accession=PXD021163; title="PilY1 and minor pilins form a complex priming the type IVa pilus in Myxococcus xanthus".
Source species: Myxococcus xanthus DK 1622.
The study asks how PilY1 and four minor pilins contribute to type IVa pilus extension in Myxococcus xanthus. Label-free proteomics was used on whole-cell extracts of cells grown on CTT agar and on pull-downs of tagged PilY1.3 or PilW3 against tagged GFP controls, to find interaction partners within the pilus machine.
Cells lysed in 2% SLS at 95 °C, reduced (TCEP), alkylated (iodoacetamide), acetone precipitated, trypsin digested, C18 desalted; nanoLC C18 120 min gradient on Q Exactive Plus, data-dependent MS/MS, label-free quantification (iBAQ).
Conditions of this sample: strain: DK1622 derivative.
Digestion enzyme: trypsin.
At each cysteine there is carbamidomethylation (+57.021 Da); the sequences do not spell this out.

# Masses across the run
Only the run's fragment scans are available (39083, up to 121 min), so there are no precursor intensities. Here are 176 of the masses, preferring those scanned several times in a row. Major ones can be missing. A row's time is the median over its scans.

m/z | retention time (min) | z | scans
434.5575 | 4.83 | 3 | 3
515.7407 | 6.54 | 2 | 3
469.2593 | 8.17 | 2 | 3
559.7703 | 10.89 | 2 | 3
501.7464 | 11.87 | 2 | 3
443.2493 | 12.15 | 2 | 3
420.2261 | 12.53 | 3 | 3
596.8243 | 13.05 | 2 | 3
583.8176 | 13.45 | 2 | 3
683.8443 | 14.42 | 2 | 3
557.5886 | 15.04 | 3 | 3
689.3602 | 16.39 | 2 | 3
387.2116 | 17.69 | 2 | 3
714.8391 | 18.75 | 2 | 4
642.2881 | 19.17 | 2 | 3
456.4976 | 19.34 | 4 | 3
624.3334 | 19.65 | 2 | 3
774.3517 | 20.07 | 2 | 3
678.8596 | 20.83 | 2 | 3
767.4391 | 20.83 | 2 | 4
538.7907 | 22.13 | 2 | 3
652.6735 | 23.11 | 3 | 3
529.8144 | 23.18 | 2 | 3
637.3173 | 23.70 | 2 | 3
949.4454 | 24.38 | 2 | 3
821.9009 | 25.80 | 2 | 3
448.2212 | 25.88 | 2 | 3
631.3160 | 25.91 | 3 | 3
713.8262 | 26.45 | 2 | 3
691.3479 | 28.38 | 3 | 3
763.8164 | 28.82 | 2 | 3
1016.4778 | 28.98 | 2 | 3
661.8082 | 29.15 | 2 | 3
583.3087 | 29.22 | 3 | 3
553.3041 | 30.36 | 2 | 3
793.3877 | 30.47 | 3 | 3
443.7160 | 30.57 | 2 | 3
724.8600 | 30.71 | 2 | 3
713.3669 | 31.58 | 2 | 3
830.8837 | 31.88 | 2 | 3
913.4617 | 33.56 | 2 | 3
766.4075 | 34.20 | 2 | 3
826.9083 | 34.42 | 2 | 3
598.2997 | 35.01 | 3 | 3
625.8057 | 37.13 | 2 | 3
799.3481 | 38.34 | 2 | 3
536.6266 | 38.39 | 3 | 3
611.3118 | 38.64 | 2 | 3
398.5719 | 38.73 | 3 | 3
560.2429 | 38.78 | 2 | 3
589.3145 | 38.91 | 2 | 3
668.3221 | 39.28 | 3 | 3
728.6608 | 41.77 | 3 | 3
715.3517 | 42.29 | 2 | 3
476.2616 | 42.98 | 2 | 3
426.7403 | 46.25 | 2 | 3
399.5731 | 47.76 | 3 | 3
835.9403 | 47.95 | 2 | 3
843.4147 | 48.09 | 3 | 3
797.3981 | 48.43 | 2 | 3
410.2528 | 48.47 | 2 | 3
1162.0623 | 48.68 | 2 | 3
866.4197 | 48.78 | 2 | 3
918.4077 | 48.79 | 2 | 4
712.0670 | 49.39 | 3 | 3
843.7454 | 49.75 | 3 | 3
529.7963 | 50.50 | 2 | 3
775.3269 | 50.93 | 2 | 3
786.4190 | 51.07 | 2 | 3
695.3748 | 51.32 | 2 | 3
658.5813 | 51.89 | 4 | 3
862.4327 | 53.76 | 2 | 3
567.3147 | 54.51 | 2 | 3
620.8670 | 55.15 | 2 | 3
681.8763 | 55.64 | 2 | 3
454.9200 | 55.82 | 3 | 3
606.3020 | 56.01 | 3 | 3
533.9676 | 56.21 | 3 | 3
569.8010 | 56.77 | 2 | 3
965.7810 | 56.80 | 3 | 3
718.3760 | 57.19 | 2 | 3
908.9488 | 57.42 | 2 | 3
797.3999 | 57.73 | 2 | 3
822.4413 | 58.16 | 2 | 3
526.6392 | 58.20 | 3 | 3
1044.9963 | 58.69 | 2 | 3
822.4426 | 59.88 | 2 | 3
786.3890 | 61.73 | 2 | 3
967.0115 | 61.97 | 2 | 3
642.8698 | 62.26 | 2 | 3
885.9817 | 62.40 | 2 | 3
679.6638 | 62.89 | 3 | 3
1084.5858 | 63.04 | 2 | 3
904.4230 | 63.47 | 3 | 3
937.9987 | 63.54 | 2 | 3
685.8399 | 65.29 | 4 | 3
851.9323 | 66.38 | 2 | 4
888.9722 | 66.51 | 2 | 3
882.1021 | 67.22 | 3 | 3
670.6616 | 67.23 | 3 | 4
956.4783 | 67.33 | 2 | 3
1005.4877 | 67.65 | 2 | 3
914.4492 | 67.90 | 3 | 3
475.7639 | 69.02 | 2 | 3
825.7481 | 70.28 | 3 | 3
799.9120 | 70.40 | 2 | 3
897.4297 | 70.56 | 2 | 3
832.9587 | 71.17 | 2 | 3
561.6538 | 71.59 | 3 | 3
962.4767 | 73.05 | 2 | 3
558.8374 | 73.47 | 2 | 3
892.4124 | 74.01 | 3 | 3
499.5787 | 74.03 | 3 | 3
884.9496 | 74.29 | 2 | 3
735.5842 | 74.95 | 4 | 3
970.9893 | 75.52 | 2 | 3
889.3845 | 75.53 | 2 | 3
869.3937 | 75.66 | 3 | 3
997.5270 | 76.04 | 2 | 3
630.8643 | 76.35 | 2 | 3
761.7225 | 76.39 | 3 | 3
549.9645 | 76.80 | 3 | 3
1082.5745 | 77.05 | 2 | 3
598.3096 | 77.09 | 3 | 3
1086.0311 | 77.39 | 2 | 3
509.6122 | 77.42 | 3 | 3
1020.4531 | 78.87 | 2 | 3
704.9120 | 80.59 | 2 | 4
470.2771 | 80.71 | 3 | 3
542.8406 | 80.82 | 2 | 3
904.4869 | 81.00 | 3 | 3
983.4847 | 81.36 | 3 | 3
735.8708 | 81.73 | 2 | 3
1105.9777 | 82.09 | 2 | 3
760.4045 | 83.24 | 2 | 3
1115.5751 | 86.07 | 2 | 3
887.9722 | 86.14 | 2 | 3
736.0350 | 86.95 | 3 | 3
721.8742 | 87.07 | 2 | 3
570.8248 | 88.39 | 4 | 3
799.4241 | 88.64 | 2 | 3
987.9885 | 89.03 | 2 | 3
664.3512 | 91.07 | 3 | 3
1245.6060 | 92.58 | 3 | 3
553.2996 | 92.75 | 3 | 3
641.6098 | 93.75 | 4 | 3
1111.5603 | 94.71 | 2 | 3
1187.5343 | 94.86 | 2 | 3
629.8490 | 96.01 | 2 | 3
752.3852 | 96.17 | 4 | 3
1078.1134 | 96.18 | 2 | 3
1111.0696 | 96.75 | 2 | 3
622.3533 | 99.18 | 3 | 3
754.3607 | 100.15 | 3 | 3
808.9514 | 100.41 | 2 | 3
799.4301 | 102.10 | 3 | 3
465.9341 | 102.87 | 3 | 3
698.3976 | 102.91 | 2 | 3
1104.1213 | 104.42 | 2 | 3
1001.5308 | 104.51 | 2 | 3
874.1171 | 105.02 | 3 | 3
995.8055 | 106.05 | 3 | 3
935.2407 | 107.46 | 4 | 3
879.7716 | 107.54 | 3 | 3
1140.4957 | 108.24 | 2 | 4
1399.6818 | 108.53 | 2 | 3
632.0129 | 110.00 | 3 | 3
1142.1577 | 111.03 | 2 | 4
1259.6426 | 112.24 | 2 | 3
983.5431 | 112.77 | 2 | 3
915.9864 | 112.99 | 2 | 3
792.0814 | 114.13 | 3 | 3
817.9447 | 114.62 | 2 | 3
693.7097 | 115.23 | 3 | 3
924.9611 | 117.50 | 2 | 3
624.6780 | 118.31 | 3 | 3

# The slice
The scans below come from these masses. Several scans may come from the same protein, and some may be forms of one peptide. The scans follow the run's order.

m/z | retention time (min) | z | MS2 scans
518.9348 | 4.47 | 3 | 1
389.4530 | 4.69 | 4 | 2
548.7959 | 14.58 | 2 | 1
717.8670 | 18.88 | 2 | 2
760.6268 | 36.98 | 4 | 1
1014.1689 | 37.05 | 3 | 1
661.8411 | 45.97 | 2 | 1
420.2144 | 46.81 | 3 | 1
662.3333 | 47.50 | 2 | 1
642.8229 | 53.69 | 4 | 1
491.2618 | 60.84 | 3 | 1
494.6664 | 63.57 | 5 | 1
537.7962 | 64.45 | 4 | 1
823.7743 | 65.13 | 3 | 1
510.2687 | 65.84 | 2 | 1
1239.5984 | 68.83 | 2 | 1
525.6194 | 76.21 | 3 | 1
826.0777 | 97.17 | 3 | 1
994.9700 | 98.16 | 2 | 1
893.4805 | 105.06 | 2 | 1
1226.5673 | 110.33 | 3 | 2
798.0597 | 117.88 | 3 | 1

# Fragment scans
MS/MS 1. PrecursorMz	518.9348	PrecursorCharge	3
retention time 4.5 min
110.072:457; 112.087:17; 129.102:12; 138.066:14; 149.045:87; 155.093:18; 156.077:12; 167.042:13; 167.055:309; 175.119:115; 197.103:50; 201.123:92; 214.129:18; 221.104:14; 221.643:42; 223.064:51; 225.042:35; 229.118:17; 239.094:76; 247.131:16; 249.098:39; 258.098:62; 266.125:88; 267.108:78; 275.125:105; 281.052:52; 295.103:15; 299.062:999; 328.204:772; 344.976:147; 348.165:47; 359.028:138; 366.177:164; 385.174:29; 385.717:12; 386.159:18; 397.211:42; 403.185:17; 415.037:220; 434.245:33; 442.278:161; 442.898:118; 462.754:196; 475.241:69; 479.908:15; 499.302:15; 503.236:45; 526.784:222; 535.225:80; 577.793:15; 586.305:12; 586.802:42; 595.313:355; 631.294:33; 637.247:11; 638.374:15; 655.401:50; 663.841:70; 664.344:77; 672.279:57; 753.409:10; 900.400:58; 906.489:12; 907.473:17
Match: VEHHQGPDGRPVAR (confidence 0.99)
Fragment annotation: 110.07 -> imm. H | 112.09 -> imm. R-NH3 | 175.12 -> y1 | 201.12 -> a2 | 214.13 -> internal-GR | 221.64 -> y4++ | 229.12 -> b2 | 247.13 -> internal-HH-CO | 249.10 -> internal-EH-H2O | 266.13 -> internal-HQ | 267.11 -> internal-EH | 275.13 -> internal-HH | 328.20 -> y6++ | 348.17 -> b3-H2O | 366.18 -> b3 | 385.72 -> y7++ | 397.21 -> y11+++ | 403.19 -> internal-HHQ | 434.25 -> y8++ | 442.28 -> y4 | 442.90 -> y12+++ | 462.75 -> y9++ | 475.24 -> a4 | 503.24 -> b4 | 526.78 -> y10++ | 586.31 -> y11-H2O++ | 586.80 -> y11-NH3++ | 595.31 -> y11++ | 631.29 -> b5 | 638.37 -> y6-NH3 | 655.40 -> y6 | 663.84 -> y12++ | 664.34 -> y12++ M+1 | 900.40 -> b8 | 906.49 -> y9-H2O | 907.47 -> y9-NH3

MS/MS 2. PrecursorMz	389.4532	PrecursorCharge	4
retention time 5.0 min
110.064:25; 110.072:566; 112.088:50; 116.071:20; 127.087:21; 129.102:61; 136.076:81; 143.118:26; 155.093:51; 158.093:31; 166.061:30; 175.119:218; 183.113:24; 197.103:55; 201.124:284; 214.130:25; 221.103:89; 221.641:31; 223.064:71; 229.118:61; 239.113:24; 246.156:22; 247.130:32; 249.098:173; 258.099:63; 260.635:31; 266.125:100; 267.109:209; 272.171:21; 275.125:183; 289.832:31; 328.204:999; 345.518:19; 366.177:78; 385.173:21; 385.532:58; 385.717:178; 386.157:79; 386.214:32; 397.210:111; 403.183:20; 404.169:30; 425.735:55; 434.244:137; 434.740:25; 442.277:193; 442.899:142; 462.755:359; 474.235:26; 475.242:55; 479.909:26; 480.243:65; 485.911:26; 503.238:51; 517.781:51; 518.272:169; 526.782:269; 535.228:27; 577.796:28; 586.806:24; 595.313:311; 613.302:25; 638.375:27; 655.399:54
Same neutral mass as scan 1, in a different charge state. Shared peaks include scan 1's y6++, y7++, y8++, y9++, y10++, y11++, y11+++ and y12+++.
Match: VEHHQGPDGRPVAR (confidence 0.99)
Fragment annotation: 110.07 -> imm. H | 112.09 -> imm. R-NH3 | 158.09 -> y1-NH3 | 175.12 -> y1 | 201.12 -> a2 | 214.13 -> internal-GR | 221.64 -> y4++ | 229.12 -> b2 | 239.11 -> internal-EH-CO | 246.16 -> y2 | 247.13 -> internal-HH-CO | 249.10 -> internal-EH-H2O | 266.13 -> internal-HQ | 267.11 -> internal-EH | 275.13 -> internal-HH | 289.83 -> y8+++ | 328.20 -> y6++ | 366.18 -> b3 | 385.72 -> y7++ | 386.16 -> internal-EHH-H2O | 397.21 -> y11+++ | 403.18 -> internal-HHQ | 404.17 -> internal-EHH | 434.24 -> y8++ | 442.28 -> y4 | 442.90 -> y12+++ | 462.76 -> y9++ | 475.24 -> a4 | 485.91 -> y13+++ | 503.24 -> b4 | 517.78 -> y10-H2O++ | 518.27 -> y10-NH3++ | 526.78 -> y10++ | 595.31 -> y11++ | 638.38 -> y6-NH3 | 655.40 -> y6

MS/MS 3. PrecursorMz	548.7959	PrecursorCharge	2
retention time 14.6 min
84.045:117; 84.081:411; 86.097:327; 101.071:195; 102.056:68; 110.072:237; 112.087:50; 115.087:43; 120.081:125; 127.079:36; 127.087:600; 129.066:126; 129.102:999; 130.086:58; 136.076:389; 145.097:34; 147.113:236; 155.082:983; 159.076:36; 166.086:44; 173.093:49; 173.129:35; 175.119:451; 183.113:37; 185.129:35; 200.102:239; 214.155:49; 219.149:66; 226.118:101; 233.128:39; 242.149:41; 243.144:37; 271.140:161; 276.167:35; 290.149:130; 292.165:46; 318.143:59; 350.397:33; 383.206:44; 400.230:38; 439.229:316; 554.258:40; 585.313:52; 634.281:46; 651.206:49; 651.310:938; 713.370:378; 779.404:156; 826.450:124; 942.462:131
Match: GAAALGAGQPQR (confidence 0.99)
Fragment annotation: 84.05 -> imm. Q-NH3 | 86.10 -> imm. L/I | 101.07 -> a2 | 112.09 -> imm. R-NH3 | 129.07 -> b2 | 175.12 -> y1 | 200.10 -> b3 | 242.15 -> internal-ALG | 243.14 -> a4 | 271.14 -> b4 | 383.21 -> y3-NH3 | 400.23 -> y3 | 585.31 -> y5 | 713.37 -> y7 | 826.45 -> y8

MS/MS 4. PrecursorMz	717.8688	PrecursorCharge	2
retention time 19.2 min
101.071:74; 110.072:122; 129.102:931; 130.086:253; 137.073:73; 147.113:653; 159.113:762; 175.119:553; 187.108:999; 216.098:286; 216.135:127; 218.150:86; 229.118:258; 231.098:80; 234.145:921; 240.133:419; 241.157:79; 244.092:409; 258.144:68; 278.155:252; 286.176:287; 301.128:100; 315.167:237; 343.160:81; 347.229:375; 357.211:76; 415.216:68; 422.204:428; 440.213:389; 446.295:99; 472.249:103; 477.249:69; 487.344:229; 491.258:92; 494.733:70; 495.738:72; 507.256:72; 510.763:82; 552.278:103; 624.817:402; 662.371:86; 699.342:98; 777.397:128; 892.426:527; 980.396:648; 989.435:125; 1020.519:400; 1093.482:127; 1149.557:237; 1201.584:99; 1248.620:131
Match: SVVEKN(+0.98)DSEVISK (confidence 0.99)
Fragment annotation: 129.10 -> y1-H2O | 130.09 -> y1-NH3 | 147.11 -> y1 | 159.11 -> a2 | 187.11 -> b2 | 216.14 -> y2-H2O | 229.12 -> internal-VE | 234.15 -> y2 | 240.13 -> internal-EK-H2O | 258.14 -> internal-EK | 286.18 -> b3 | 347.23 -> y3 | 357.21 -> internal-VEK | 415.22 -> b4 | 446.30 -> y4 | 510.76 -> y9++ | 624.82 -> y11++ | 662.37 -> y6 | 777.40 -> y7 | 892.43 -> y8 | 989.44 -> b9 | 1020.52 -> y9 | 1149.56 -> y10 | 1201.58 -> b11 | 1248.62 -> y11

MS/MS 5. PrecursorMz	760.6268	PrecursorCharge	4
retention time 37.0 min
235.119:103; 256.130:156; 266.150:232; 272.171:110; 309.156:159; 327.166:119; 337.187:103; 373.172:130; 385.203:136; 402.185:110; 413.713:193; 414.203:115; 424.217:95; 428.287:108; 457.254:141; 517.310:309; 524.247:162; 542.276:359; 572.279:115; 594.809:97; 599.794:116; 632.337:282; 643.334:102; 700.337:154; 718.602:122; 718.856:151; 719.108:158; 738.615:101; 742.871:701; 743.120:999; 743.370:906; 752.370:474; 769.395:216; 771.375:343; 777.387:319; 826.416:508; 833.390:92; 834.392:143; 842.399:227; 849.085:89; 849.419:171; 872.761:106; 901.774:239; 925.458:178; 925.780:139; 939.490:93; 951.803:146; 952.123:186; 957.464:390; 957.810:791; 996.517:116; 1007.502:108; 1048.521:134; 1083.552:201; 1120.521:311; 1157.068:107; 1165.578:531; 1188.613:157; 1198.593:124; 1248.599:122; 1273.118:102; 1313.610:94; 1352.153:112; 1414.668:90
Match: APPASASQPPRPAQPATTDDSGLGHDAASLR (confidence 0.99)
Fragment annotation: 256.13 -> internal-PAS | 266.15 -> b3 | 327.17 -> internal-PASA | 337.19 -> b4 | 373.17 -> internal-DSGL | 385.20 -> y7++ | 413.71 -> y8++ | 424.22 -> b5 | 517.31 -> y5 | 542.28 -> y11++ | 599.79 -> y12++ | 632.34 -> y6 | 718.60 -> y29++++ | 718.86 -> y29++++ M+1 | 719.11 -> y29++++ M+2 | 742.87 -> y30++++ | 743.12 -> y30++++ M+1 | 743.37 -> y30++++ M+2 | 752.37 -> y7-NH3 | 769.40 -> y7 | 777.39 -> y23+++ | 826.42 -> y8 | 833.39 -> y17-H2O++ | 842.40 -> y17++ | 849.09 -> y25+++ | 849.42 -> y25+++ M+1 | 872.76 -> y26+++ | 901.77 -> y27+++ | 925.46 -> y28+++ | 939.49 -> y9 | 957.81 -> y29+++ | 996.52 -> y10 | 1083.55 -> y11 | 1157.07 -> y23-NH3++ | 1165.58 -> y23++ | 1198.59 -> y12 | 1273.12 -> y25++ | 1313.61 -> y13 | 1352.15 -> y27++ | 1414.67 -> y14

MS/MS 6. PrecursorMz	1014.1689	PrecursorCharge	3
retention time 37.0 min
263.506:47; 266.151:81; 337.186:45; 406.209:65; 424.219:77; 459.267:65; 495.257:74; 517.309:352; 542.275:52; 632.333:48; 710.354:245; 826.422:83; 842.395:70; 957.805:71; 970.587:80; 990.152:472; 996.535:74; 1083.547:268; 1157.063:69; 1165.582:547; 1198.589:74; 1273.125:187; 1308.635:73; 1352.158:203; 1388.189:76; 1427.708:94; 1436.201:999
Match: APPASASQPPRPAQPATTDDSGLGHDAASLR at M+1 (confidence 0.90)
Fragment annotation: 266.15 -> b3 | 337.19 -> b4 | 406.21 -> b5-H2O | 424.22 -> b5 | 495.26 -> b6 | 517.31 -> y5 | 542.28 -> y11++ | 632.33 -> y6 | 710.35 -> b8 | 826.42 -> y8 | 842.40 -> y17++ | 957.81 -> y29+++ | 990.15 -> y30+++ | 996.54 -> y10 | 1083.55 -> y11 | 1157.06 -> y23-NH3++ | 1165.58 -> y23++ | 1198.59 -> y12 | 1273.13 -> y25++ | 1308.64 -> y26++ | 1352.16 -> y27++ | 1427.71 -> y29-NH3++ | 1436.20 -> y29++

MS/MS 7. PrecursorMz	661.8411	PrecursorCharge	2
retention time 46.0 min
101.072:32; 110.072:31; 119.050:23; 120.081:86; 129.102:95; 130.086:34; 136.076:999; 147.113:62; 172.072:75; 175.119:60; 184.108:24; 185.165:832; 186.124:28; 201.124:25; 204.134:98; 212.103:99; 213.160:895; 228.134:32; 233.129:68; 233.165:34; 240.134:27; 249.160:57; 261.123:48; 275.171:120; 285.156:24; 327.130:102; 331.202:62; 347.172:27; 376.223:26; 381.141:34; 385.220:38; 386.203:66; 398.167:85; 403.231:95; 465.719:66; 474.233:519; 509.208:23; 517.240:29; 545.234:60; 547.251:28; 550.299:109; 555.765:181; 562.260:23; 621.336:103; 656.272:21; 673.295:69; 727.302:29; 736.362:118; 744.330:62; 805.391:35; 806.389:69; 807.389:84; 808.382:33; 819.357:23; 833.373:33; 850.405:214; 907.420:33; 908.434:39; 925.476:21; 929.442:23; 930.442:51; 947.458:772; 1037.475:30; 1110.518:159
Match: VLYPNDAFQAGK (confidence 0.99)
Fragment annotation: 101.07 -> imm. Q | 120.08 -> imm. F | 129.10 -> y1-H2O | 130.09 -> y1-NH3 | 136.08 -> imm. Y | 147.11 -> y1 | 184.11 -> internal-PN-CO | 185.17 -> a2 | 186.12 -> y2-H2O | 204.13 -> y2 | 212.10 -> internal-PN | 213.16 -> b2 | 233.13 -> internal-YP-CO | 261.12 -> internal-YP | 275.17 -> y3 | 327.13 -> internal-PND | 347.17 -> internal-AFQ | 376.22 -> b3 | 385.22 -> y4-H2O | 386.20 -> y4-NH3 | 398.17 -> internal-PNDA | 403.23 -> y4 | 465.72 -> y9-NH3++ | 474.23 -> y9++ | 545.23 -> internal-PNDAF | 547.25 -> y10-NH3++ | 550.30 -> y5 | 555.77 -> y10++ | 621.34 -> y6 | 673.30 -> internal-PNDAFQ | 736.36 -> y7 | 833.37 -> y8-NH3 | 850.41 -> y8 | 929.44 -> y9-H2O | 947.46 -> y9 | 1110.52 -> y10

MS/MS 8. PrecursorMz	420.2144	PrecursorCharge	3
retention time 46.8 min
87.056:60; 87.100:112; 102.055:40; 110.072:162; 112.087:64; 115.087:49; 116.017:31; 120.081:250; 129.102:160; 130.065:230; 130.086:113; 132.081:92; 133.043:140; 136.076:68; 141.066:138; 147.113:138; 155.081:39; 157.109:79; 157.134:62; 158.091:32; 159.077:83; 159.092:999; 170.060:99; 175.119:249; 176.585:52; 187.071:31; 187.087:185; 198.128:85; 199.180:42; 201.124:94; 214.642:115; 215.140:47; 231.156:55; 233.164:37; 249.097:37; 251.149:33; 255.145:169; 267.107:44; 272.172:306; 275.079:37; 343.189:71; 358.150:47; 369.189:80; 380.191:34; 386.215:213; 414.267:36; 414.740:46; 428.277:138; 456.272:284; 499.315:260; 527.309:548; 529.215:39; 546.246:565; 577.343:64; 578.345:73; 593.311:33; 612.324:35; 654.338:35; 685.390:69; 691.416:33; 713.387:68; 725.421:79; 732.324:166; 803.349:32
Match: RWLAWCNPR (confidence 0.99)
Fragment annotation: 87.06 -> imm. N | 112.09 -> imm. R-NH3 | 133.04 -> imm. C(cam) | 157.11 -> y1-H2O | 158.09 -> y1-NH3 | 159.09 -> imm. W | 175.12 -> y1 | 255.15 -> y2-NH3 | 272.17 -> y2 | 275.08 -> internal-CN | 343.19 -> b2 | 358.15 -> y5-NH3++ | 369.19 -> y3-NH3 | 386.22 -> y3 | 428.28 -> a3 | 456.27 -> b3 | 499.32 -> a4 | 527.31 -> b4 | 529.22 -> y4-NH3 | 546.25 -> y4 | 685.39 -> a5 | 713.39 -> b5 | 732.32 -> y5

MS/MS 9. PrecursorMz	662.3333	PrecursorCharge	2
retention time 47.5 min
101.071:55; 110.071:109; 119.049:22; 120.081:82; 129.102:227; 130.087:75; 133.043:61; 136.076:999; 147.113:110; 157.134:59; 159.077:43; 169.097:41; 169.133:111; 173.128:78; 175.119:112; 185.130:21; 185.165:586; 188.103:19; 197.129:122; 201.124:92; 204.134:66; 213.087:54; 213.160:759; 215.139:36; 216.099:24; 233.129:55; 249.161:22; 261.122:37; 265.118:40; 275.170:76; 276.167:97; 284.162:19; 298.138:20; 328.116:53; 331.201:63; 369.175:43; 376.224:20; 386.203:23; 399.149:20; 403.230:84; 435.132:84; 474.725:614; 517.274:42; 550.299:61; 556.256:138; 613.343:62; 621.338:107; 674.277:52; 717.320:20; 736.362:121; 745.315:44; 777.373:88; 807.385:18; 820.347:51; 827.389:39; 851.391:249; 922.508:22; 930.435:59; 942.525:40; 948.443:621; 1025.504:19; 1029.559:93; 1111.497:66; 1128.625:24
Compared with scan 7, this peptide measures about 0.98 Da heavier. Shared peaks include that scan's b3, y1, y2, y3, y4, y5, y6 and y7. Shifted by that mass, divided by the ion's charge: scan 7's y8 to 851.39, y9 to 948.44, y9++ to 474.73, y10 to 1111.50, y10++ to 556.26.
Match: VLYPN(+0.98)DAFQAGK (confidence 0.99)
Fragment annotation: 101.07 -> imm. Q | 120.08 -> imm. F | 129.10 -> y1-H2O | 130.09 -> y1-NH3 | 136.08 -> imm. Y | 147.11 -> y1 | 185.17 -> a2 | 204.13 -> y2 | 213.09 -> internal-PN(+0.98) | 213.16 -> b2 | 233.13 -> internal-YP-CO | 261.12 -> internal-YP | 275.17 -> y3 | 328.12 -> internal-PN(+0.98)D | 376.22 -> b3 | 386.20 -> y4-NH3 | 399.15 -> internal-PN(+0.98)DA | 403.23 -> y4 | 474.73 -> y9++ | 550.30 -> y5 | 556.26 -> y10++ | 621.34 -> y6 | 674.28 -> internal-PN(+0.98)DAFQ | 736.36 -> y7 | 851.39 -> y8 | 930.44 -> y9-H2O | 948.44 -> y9 | 1111.50 -> y10

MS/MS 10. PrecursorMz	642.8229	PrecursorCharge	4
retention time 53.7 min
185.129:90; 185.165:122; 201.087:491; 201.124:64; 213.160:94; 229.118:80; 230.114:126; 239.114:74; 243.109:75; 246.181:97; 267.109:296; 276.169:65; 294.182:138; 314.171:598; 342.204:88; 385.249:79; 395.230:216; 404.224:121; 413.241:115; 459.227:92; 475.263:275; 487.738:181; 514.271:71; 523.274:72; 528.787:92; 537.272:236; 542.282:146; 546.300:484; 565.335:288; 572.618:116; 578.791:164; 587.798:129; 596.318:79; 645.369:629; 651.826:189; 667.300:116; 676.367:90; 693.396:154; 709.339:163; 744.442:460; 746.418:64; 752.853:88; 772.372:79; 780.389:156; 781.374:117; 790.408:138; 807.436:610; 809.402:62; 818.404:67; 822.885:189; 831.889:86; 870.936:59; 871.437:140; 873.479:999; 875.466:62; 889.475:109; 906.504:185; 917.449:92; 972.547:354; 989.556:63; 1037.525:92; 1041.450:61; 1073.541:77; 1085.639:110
Match: no reliable match
A peptide near this m/z would explain some peaks: AELVEVVAAQTR (2+, m/z 643.36): 201.09 -> b2 | 276.17 -> y2 | 314.17 -> b3 | 404.22 -> y3 | 413.24 -> b4 | 475.26 -> y4 | 542.28 -> b5 | 546.30 -> y5 | 645.37 -> y6 | 873.48 -> y8 | 972.55 -> y9 | 1085.64 -> y10

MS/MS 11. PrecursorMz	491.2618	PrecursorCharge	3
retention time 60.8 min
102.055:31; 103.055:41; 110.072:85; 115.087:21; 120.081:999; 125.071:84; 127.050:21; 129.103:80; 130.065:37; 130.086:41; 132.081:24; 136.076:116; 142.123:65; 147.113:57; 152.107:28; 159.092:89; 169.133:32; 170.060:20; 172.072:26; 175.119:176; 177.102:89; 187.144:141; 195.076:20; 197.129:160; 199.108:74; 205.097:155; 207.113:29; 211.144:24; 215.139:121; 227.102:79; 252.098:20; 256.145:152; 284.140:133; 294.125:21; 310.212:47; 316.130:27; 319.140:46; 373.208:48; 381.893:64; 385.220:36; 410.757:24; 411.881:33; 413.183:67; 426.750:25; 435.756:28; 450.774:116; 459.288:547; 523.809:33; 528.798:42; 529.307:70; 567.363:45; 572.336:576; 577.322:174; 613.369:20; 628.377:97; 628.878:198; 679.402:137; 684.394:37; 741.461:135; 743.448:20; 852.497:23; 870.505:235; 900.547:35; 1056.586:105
Match: FGNPWEIVRPEK (confidence 0.99)
Fragment annotation: 102.06 -> imm. E | 120.08 -> imm. F | 129.10 -> y1-H2O | 130.09 -> y1-NH3 | 147.11 -> y1 | 159.09 -> imm. W | 177.10 -> a2 | 205.10 -> b2 | 319.14 -> b3 | 373.21 -> y3 | 385.22 -> y9+++ | 413.18 -> internal-PWE | 426.75 -> y7-H2O++ | 435.76 -> y7++ | 528.80 -> y8++ | 529.31 -> y4 | 577.32 -> y9++ | 628.38 -> y5 | 741.46 -> y6 | 852.50 -> y7-H2O | 870.51 -> y7 | 1056.59 -> y8

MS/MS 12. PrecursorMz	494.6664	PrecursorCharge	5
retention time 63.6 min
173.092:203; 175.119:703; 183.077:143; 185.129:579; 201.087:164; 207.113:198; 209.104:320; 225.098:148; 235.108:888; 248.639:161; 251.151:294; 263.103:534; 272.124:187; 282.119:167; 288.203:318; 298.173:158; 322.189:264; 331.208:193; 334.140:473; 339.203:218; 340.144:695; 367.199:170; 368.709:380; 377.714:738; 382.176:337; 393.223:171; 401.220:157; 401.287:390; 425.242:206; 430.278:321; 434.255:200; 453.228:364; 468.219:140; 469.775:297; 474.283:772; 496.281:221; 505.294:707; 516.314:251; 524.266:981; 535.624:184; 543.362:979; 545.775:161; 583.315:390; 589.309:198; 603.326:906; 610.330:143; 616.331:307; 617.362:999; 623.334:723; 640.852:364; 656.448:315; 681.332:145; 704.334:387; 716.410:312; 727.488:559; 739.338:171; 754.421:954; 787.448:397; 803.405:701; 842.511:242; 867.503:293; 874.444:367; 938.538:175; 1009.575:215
Match: MAHLAVVGSHSVN(+0.98)GVAALHTDLLR (confidence 0.95)
Fragment annotation: 175.12 -> y1 | 185.13 -> internal-LA | 209.10 -> internal-AH | 225.10 -> internal-SH | 251.15 -> internal-HL | 272.12 -> internal-VN(+0.98)G | 282.12 -> internal-GSH | 288.20 -> y2 | 322.19 -> internal-AHL | 340.14 -> b3 | 368.71 -> y6-H2O++ | 377.71 -> y6++ | 393.22 -> internal-AHLA | 401.29 -> y3 | 434.26 -> y7++ | 453.23 -> b4 | 469.78 -> y8++ | 505.29 -> y9++ | 516.31 -> y4 | 524.27 -> b5 | 545.78 -> b11++ | 616.33 -> y18+++ | 617.36 -> y5 | 623.33 -> b6 | 640.85 -> y12++ | 681.33 -> b14++ | 754.42 -> y6 | 867.50 -> y7 | 938.54 -> y8 | 1009.58 -> y9

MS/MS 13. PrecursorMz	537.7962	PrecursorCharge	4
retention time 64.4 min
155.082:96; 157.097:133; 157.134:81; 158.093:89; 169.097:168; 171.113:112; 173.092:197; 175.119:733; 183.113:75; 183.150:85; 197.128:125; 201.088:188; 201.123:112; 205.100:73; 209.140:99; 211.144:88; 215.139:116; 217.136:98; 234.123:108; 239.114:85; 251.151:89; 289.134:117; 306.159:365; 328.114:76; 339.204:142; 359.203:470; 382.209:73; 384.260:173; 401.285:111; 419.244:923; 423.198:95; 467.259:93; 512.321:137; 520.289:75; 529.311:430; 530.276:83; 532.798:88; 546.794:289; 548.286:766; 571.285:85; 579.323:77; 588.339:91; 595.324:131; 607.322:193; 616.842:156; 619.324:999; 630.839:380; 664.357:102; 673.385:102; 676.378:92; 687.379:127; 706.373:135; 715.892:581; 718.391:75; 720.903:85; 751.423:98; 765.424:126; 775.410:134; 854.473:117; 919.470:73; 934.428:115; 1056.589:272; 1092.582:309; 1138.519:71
Match: KAAIQLNDTHPAIGVAELMR (confidence 0.99)
Fragment annotation: 157.10 -> internal-GV | 158.09 -> y1-NH3 | 169.10 -> internal-PA | 171.11 -> internal-IG | 173.09 -> internal-AE-CO | 175.12 -> y1 | 183.11 -> b2-NH3 | 201.09 -> internal-AE | 239.11 -> internal-TH | 289.13 -> y2-NH3 | 306.16 -> y2 | 339.20 -> internal-PAIG | 384.26 -> b4 | 419.24 -> y3 | 512.32 -> b5 | 520.29 -> y10-NH3++ | 530.28 -> y4-H2O | 546.79 -> b10++ | 548.29 -> y4 | 595.32 -> b11++ | 619.32 -> y5 | 630.84 -> b12++ | 687.38 -> b13++ | 715.89 -> b14++ | 718.39 -> y6 | 765.42 -> b15++ | 775.41 -> y7 | 854.47 -> b8 | 1056.59 -> y10 | 1092.58 -> b10

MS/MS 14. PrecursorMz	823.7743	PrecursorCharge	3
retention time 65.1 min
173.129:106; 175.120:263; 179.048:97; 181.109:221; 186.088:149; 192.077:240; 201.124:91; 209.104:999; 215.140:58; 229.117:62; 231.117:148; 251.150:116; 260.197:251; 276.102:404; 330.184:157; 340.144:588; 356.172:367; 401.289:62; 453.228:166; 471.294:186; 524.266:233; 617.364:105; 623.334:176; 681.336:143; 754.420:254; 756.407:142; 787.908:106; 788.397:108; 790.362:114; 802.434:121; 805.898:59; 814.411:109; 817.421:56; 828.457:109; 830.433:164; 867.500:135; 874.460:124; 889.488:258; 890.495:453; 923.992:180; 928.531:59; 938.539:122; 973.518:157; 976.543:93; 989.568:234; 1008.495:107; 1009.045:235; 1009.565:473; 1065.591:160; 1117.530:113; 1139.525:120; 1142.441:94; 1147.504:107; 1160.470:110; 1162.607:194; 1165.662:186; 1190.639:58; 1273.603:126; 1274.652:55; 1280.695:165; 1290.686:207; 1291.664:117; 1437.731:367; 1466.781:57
The same neutral mass as scan 12, in a different charge state, but 2 min later. Shared peaks include that scan's b14++, y1, y3, y5, y6, y7, y8 and y9.
Match: MAHLAVVGSHSVN(+0.98)GVAALHTDLLR (confidence 0.99)
Fragment annotation: 175.12 -> y1 | 340.14 -> b3 | 401.29 -> y3 | 453.23 -> b4 | 524.27 -> b5 | 617.36 -> y5 | 623.33 -> b6 | 681.34 -> b14++ | 754.42 -> y6 | 802.43 -> y15++ | 867.50 -> y7 | 874.46 -> y17++ | 923.99 -> y18++ | 938.54 -> y8 | 973.52 -> y19++ | 1009.05 -> y20++ | 1009.57 -> y9 | 1065.59 -> y21++ | 1165.66 -> y11 | 1280.70 -> y12 | 1466.78 -> y14

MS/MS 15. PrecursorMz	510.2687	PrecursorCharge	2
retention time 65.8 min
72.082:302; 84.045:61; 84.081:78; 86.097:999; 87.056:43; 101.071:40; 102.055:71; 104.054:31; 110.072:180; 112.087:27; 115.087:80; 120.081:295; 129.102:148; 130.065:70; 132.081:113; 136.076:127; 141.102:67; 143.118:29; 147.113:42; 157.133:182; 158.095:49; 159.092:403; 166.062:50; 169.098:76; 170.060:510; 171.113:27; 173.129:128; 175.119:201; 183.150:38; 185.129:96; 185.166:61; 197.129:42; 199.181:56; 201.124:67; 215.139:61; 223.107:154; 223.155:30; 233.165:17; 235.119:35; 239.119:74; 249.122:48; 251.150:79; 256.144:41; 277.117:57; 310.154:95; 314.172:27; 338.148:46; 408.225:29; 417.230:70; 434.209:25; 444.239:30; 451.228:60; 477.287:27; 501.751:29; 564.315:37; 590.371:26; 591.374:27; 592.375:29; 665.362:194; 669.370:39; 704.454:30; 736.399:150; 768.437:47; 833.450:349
Match: WPATLFER (confidence 0.99)
Fragment annotation: 84.05 -> imm. E-H2O | 86.10 -> imm. L/I | 102.06 -> imm. E | 112.09 -> imm. R-NH3 | 120.08 -> imm. F | 141.10 -> internal-PA-CO | 158.10 -> y1-NH3 | 159.09 -> imm. W | 169.10 -> internal-PA | 175.12 -> y1 | 197.13 -> internal-TL-H2O | 215.14 -> internal-TL | 249.12 -> internal-FE-CO | 256.14 -> a2 | 277.12 -> internal-FE | 408.23 -> y7-H2O++ | 417.23 -> y7++ | 451.23 -> y3 | 501.75 -> parent-NH3++ | 564.32 -> y4 | 665.36 -> y5 | 736.40 -> y6 | 833.45 -> y7

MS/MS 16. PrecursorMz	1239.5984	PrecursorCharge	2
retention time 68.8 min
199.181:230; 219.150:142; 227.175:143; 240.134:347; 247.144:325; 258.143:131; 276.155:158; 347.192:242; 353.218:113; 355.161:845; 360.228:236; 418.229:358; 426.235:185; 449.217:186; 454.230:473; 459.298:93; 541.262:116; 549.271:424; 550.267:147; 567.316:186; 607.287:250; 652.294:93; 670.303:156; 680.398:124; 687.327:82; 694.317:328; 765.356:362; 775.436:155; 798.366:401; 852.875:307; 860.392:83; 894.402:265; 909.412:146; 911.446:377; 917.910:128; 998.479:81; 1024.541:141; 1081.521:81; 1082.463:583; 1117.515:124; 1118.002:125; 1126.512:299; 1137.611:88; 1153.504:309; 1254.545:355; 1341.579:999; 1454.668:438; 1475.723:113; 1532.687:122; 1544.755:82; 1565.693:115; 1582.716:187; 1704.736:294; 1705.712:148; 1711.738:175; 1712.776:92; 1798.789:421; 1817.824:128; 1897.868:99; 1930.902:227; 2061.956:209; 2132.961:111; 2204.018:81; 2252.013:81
Match: IIPAADVSEQISTAGMEASGTGNMK (confidence 0.99)
Fragment annotation: 199.18 -> a2 | 227.18 -> b2 | 240.13 -> internal-PAA | 353.22 -> internal-IPAA | 355.16 -> internal-PAAD | 449.22 -> y4 | 454.23 -> internal-PAADV | 541.26 -> internal-PAADVS | 550.27 -> y5 | 607.29 -> y6 | 680.40 -> b7 | 694.32 -> y7 | 765.36 -> y8 | 894.40 -> y9 | 1024.54 -> b10 | 1082.46 -> y11 | 1117.52 -> y23-H2O++ | 1118.00 -> y23-NH3++ | 1126.51 -> y23++ | 1137.61 -> b11 | 1153.50 -> y12 | 1254.55 -> y13 | 1341.58 -> y14 | 1454.67 -> y15 | 1565.69 -> y16-NH3 | 1582.72 -> y16 | 1711.74 -> y17 | 1798.79 -> y18 | 1897.87 -> y19 | 2252.01 -> y23

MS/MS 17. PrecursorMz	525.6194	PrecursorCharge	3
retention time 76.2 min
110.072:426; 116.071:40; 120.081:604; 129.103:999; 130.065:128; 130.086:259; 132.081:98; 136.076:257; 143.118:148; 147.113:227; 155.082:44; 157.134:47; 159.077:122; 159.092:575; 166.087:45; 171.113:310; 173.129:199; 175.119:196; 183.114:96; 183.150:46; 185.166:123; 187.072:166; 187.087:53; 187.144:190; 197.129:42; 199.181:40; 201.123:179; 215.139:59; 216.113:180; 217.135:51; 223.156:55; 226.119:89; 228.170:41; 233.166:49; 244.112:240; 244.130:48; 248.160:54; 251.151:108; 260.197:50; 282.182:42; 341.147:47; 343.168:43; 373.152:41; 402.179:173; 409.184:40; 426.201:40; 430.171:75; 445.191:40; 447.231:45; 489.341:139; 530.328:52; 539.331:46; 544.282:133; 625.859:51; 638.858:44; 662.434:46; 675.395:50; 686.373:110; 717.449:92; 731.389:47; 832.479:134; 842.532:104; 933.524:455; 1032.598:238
Match: IGEGWVTDLDKLTK (confidence 0.99)
Fragment annotation: 116.07 -> y2-NH3++ | 129.10 -> y1-H2O | 130.09 -> y1-NH3 | 143.12 -> a2 | 147.11 -> y1 | 159.09 -> imm. W | 171.11 -> b2 | 248.16 -> y2 | 373.15 -> internal-EGW | 430.17 -> internal-GEGW | 445.19 -> internal-TDLD | 489.34 -> y4 | 717.45 -> y6 | 731.39 -> y13++ | 832.48 -> y7 | 933.52 -> y8 | 1032.60 -> y9

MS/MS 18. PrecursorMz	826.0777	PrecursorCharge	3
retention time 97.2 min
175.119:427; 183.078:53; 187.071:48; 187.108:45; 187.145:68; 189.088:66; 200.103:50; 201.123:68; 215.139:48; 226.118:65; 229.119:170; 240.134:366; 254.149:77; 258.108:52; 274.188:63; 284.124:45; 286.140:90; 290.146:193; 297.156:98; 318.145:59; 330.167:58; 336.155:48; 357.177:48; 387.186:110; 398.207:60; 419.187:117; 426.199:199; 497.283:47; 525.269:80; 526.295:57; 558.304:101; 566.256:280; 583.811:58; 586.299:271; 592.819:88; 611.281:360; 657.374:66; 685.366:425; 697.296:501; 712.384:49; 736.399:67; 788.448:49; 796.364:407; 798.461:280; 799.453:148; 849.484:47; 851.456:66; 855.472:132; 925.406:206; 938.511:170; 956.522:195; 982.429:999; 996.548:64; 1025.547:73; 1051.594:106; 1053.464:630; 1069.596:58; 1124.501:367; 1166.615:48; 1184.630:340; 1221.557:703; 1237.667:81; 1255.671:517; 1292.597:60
Match: STFLHVLGTLDAPAAGEVMFEDR (confidence 0.99)
Fragment annotation: 175.12 -> y1 | 187.07 -> internal-DA | 187.15 -> internal-TL-CO | 189.09 -> b2 | 200.10 -> internal-AAG | 201.12 -> internal-LD-CO | 215.14 -> internal-TL | 229.12 -> internal-LD | 240.13 -> internal-APA | 258.11 -> internal-AGE | 284.12 -> internal-DAP | 286.14 -> internal-GEV | 290.15 -> y2 | 297.16 -> internal-PAAG | 318.15 -> b3-H2O | 330.17 -> internal-TLD | 336.16 -> b3 | 357.18 -> internal-AGEV | 387.19 -> internal-GTLD | 419.19 -> y3 | 426.20 -> internal-PAAGE | 497.28 -> internal-FLHV | 525.27 -> internal-PAAGEV | 526.30 -> b10-H2O++ | 558.30 -> a5 | 566.26 -> y4 | 583.81 -> b11-H2O++ | 586.30 -> b5 | 592.82 -> b11++ | 611.28 -> y11++ | 657.37 -> a6 | 685.37 -> b6 | 697.30 -> y5 | 712.38 -> b14++ | 796.36 -> y6 | 855.47 -> b8 | 925.41 -> y7 | 938.51 -> b9-H2O | 956.52 -> b9 | 982.43 -> y8 | 1051.59 -> b10-H2O | 1053.46 -> y9 | 1069.60 -> b10 | 1124.50 -> y10 | 1166.62 -> b11-H2O | 1184.63 -> b11 | 1221.56 -> y11 | 1237.67 -> b12-H2O | 1255.67 -> b12 | 1292.60 -> y12

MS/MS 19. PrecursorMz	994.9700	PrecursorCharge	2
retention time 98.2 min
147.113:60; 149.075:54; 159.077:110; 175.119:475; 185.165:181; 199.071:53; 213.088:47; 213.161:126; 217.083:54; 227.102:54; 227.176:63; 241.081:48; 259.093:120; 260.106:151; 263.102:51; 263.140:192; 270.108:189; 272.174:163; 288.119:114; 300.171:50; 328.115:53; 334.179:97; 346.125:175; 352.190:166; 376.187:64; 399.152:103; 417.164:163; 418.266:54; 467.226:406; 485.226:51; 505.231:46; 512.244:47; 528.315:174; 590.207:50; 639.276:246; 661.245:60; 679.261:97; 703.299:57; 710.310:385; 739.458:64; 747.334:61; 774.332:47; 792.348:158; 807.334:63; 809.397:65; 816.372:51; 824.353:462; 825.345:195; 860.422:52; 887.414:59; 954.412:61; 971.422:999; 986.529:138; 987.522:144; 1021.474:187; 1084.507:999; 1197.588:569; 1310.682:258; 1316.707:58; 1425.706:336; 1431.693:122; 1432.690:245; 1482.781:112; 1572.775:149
Match: ASEEFDLLLFNAGDYER (confidence 0.99)
Fragment annotation: 159.08 -> b2 | 175.12 -> y1 | 199.07 -> internal-SE-H2O | 217.08 -> internal-SE | 227.18 -> internal-LL | 241.08 -> internal-EE-H2O | 259.09 -> internal-EE | 263.10 -> internal-FD | 270.11 -> b3-H2O | 288.12 -> b3 | 328.12 -> internal-SEE-H2O | 346.13 -> internal-SEE | 376.19 -> internal-FDL | 399.15 -> b4-H2O | 417.16 -> b4 | 467.23 -> y3 | 505.23 -> internal-EFDL | 639.28 -> y5 | 661.25 -> b6-H2O | 679.26 -> b6 | 710.31 -> y6 | 774.33 -> b7-H2O | 792.35 -> b7 | 807.33 -> y7-NH3 | 824.35 -> y7 | 887.41 -> b8-H2O | 954.41 -> y8-NH3 | 971.42 -> y8 | 1084.51 -> y9 | 1197.59 -> y10 | 1310.68 -> y11 | 1425.71 -> y12 | 1572.78 -> y13

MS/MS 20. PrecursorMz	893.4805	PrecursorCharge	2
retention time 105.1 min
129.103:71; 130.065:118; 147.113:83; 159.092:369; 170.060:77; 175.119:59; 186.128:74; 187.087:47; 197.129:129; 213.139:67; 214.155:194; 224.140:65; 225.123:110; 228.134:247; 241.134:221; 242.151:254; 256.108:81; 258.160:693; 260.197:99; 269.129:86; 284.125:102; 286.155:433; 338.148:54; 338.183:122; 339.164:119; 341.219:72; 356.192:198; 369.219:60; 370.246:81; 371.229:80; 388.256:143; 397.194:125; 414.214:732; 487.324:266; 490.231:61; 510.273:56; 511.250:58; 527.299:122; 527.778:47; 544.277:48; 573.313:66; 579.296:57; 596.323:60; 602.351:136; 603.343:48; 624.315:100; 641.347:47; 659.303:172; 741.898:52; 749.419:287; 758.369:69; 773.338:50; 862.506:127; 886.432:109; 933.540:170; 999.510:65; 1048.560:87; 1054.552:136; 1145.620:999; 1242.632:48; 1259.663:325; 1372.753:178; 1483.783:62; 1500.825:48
Match: WVQLNPDAIFDVQIK (confidence 0.99)
Fragment annotation: 129.10 -> y1-H2O | 147.11 -> y1 | 159.09 -> imm. W | 214.16 -> internal-QL-CO | 228.13 -> internal-VQ | 242.15 -> internal-QL | 258.16 -> a2 | 260.20 -> y2 | 284.13 -> internal-PDA | 286.16 -> b2 | 341.22 -> internal-VQL | 356.19 -> internal-QLN | 370.25 -> y3-H2O | 371.23 -> y3-NH3 | 388.26 -> y3 | 414.21 -> b3 | 487.32 -> y4 | 490.23 -> internal-FDVQ | 510.27 -> b4-NH3 | 527.30 -> b4 | 544.28 -> internal-PDAIF | 573.31 -> y10++ | 602.35 -> y5 | 624.32 -> b5-NH3 | 641.35 -> b5 | 659.30 -> internal-PDAIFD | 741.90 -> y13-H2O++ | 749.42 -> y6 | 862.51 -> y7 | 933.54 -> y8 | 1048.56 -> y9 | 1145.62 -> y10 | 1242.63 -> y11-NH3 | 1259.66 -> y11 | 1372.75 -> y12 | 1483.78 -> y13-NH3

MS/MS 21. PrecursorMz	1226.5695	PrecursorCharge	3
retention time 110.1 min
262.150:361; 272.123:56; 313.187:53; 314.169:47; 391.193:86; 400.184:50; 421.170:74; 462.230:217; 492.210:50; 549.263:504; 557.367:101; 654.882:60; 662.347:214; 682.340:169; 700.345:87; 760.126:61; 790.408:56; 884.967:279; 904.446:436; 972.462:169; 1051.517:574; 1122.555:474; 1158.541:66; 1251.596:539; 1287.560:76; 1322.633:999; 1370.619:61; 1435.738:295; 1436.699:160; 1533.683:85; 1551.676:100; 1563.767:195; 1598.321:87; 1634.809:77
Match: unidentified

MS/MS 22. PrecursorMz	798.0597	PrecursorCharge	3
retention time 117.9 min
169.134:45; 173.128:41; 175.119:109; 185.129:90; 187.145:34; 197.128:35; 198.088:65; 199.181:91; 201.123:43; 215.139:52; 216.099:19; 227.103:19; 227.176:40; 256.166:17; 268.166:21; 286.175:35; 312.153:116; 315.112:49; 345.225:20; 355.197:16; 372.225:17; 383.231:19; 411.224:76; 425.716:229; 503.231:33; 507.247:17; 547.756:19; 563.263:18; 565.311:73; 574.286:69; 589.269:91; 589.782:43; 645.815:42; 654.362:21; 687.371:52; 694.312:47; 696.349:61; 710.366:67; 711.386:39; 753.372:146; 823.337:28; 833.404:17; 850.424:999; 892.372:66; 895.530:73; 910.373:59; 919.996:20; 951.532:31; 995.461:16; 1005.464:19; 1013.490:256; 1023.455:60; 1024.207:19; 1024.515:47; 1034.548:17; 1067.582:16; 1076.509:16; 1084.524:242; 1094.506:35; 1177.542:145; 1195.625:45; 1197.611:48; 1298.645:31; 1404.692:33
Match: LAACFMESLATLAYPGMGYGIR (confidence 0.90)
Fragment annotation: 173.13 -> internal-SL-CO | 175.12 -> y1 | 185.13 -> b2 | 187.15 -> internal-TL-CO | 197.13 -> internal-TL-H2O | 201.12 -> internal-SL | 215.14 -> internal-TL | 256.17 -> b3 | 268.17 -> internal-LAT-H2O | 286.18 -> internal-LAT | 345.23 -> y3 | 425.72 -> y8++ | 507.25 -> y9++ | 563.26 -> b5 | 565.31 -> y5 | 694.31 -> b6 | 696.35 -> y6 | 753.37 -> y7 | 833.40 -> y8-NH3 | 850.42 -> y8 | 892.37 -> b8-H2O | 910.37 -> b8 | 1005.46 -> b9-H2O | 1013.49 -> y9 | 1023.46 -> b9 | 1084.52 -> y10 | 1094.51 -> b10 | 1177.54 -> b11-H2O | 1197.61 -> y11 | 1298.65 -> y12

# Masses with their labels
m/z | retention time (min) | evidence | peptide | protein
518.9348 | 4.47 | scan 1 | VEHHQGPDGRPVAR | glgP
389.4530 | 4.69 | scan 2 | VEHHQGPDGRPVAR | glgP
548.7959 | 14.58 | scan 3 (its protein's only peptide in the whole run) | GAAALGAGQPQR | Tetratricopeptide repeat protein (Q1D4E0) (rests on one peptide)
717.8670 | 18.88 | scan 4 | SVVEKN(+0.98)DSEVISK | glgP
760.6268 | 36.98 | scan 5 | APPASASQPPRPAQPATTDDSGLGHDAASLR | glgP
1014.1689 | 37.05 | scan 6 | APPASASQPPRPAQPATTDDSGLGHDAASLR at M+1 | glgP
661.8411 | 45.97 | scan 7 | VLYPNDAFQAGK | glgP
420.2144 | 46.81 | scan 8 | RWLAWCNPR | glgP
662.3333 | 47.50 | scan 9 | VLYPN(+0.98)DAFQAGK | glgP
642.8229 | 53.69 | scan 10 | unlabelled | -
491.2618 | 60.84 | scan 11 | FGNPWEIVRPEK | glgP
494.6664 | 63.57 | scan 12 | MAHLAVVGSHSVN(+0.98)GVAALHTDLLR | glgP
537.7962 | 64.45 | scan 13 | KAAIQLNDTHPAIGVAELMR | glgP
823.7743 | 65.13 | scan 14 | MAHLAVVGSHSVN(+0.98)GVAALHTDLLR | glgP
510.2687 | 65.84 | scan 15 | WPATLFER | glgP
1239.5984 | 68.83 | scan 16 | IIPAADVSEQISTAGMEASGTGNMK | glgP
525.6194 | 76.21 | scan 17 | IGEGWVTDLDKLTK | glgP
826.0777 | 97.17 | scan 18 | STFLHVLGTLDAPAAGEVMFEDR | lolD
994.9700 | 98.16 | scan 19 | ASEEFDLLLFNAGDYER | glgP
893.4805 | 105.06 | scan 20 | WVQLNPDAIFDVQIK | glgP
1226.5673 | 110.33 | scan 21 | unlabelled | -
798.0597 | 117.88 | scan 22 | LAACFMESLATLAYPGMGYGIR | glgP

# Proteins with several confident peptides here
- Scans 1, 2, 4, 5, 6, 7, 8, 9, 11, 12, 13, 14, 15, 16, 17, 19, 20 and 22: 14 peptides of Alpha-1,4 glucan phosphorylase (glgP, Q1D055). These scans cover residues 2-32, 143-164, 189-200, 210-223, 257-298, 333-352, 388-395, 442-465, 491-499, 508-521, 555-569 and 656-680 of its 834 residues.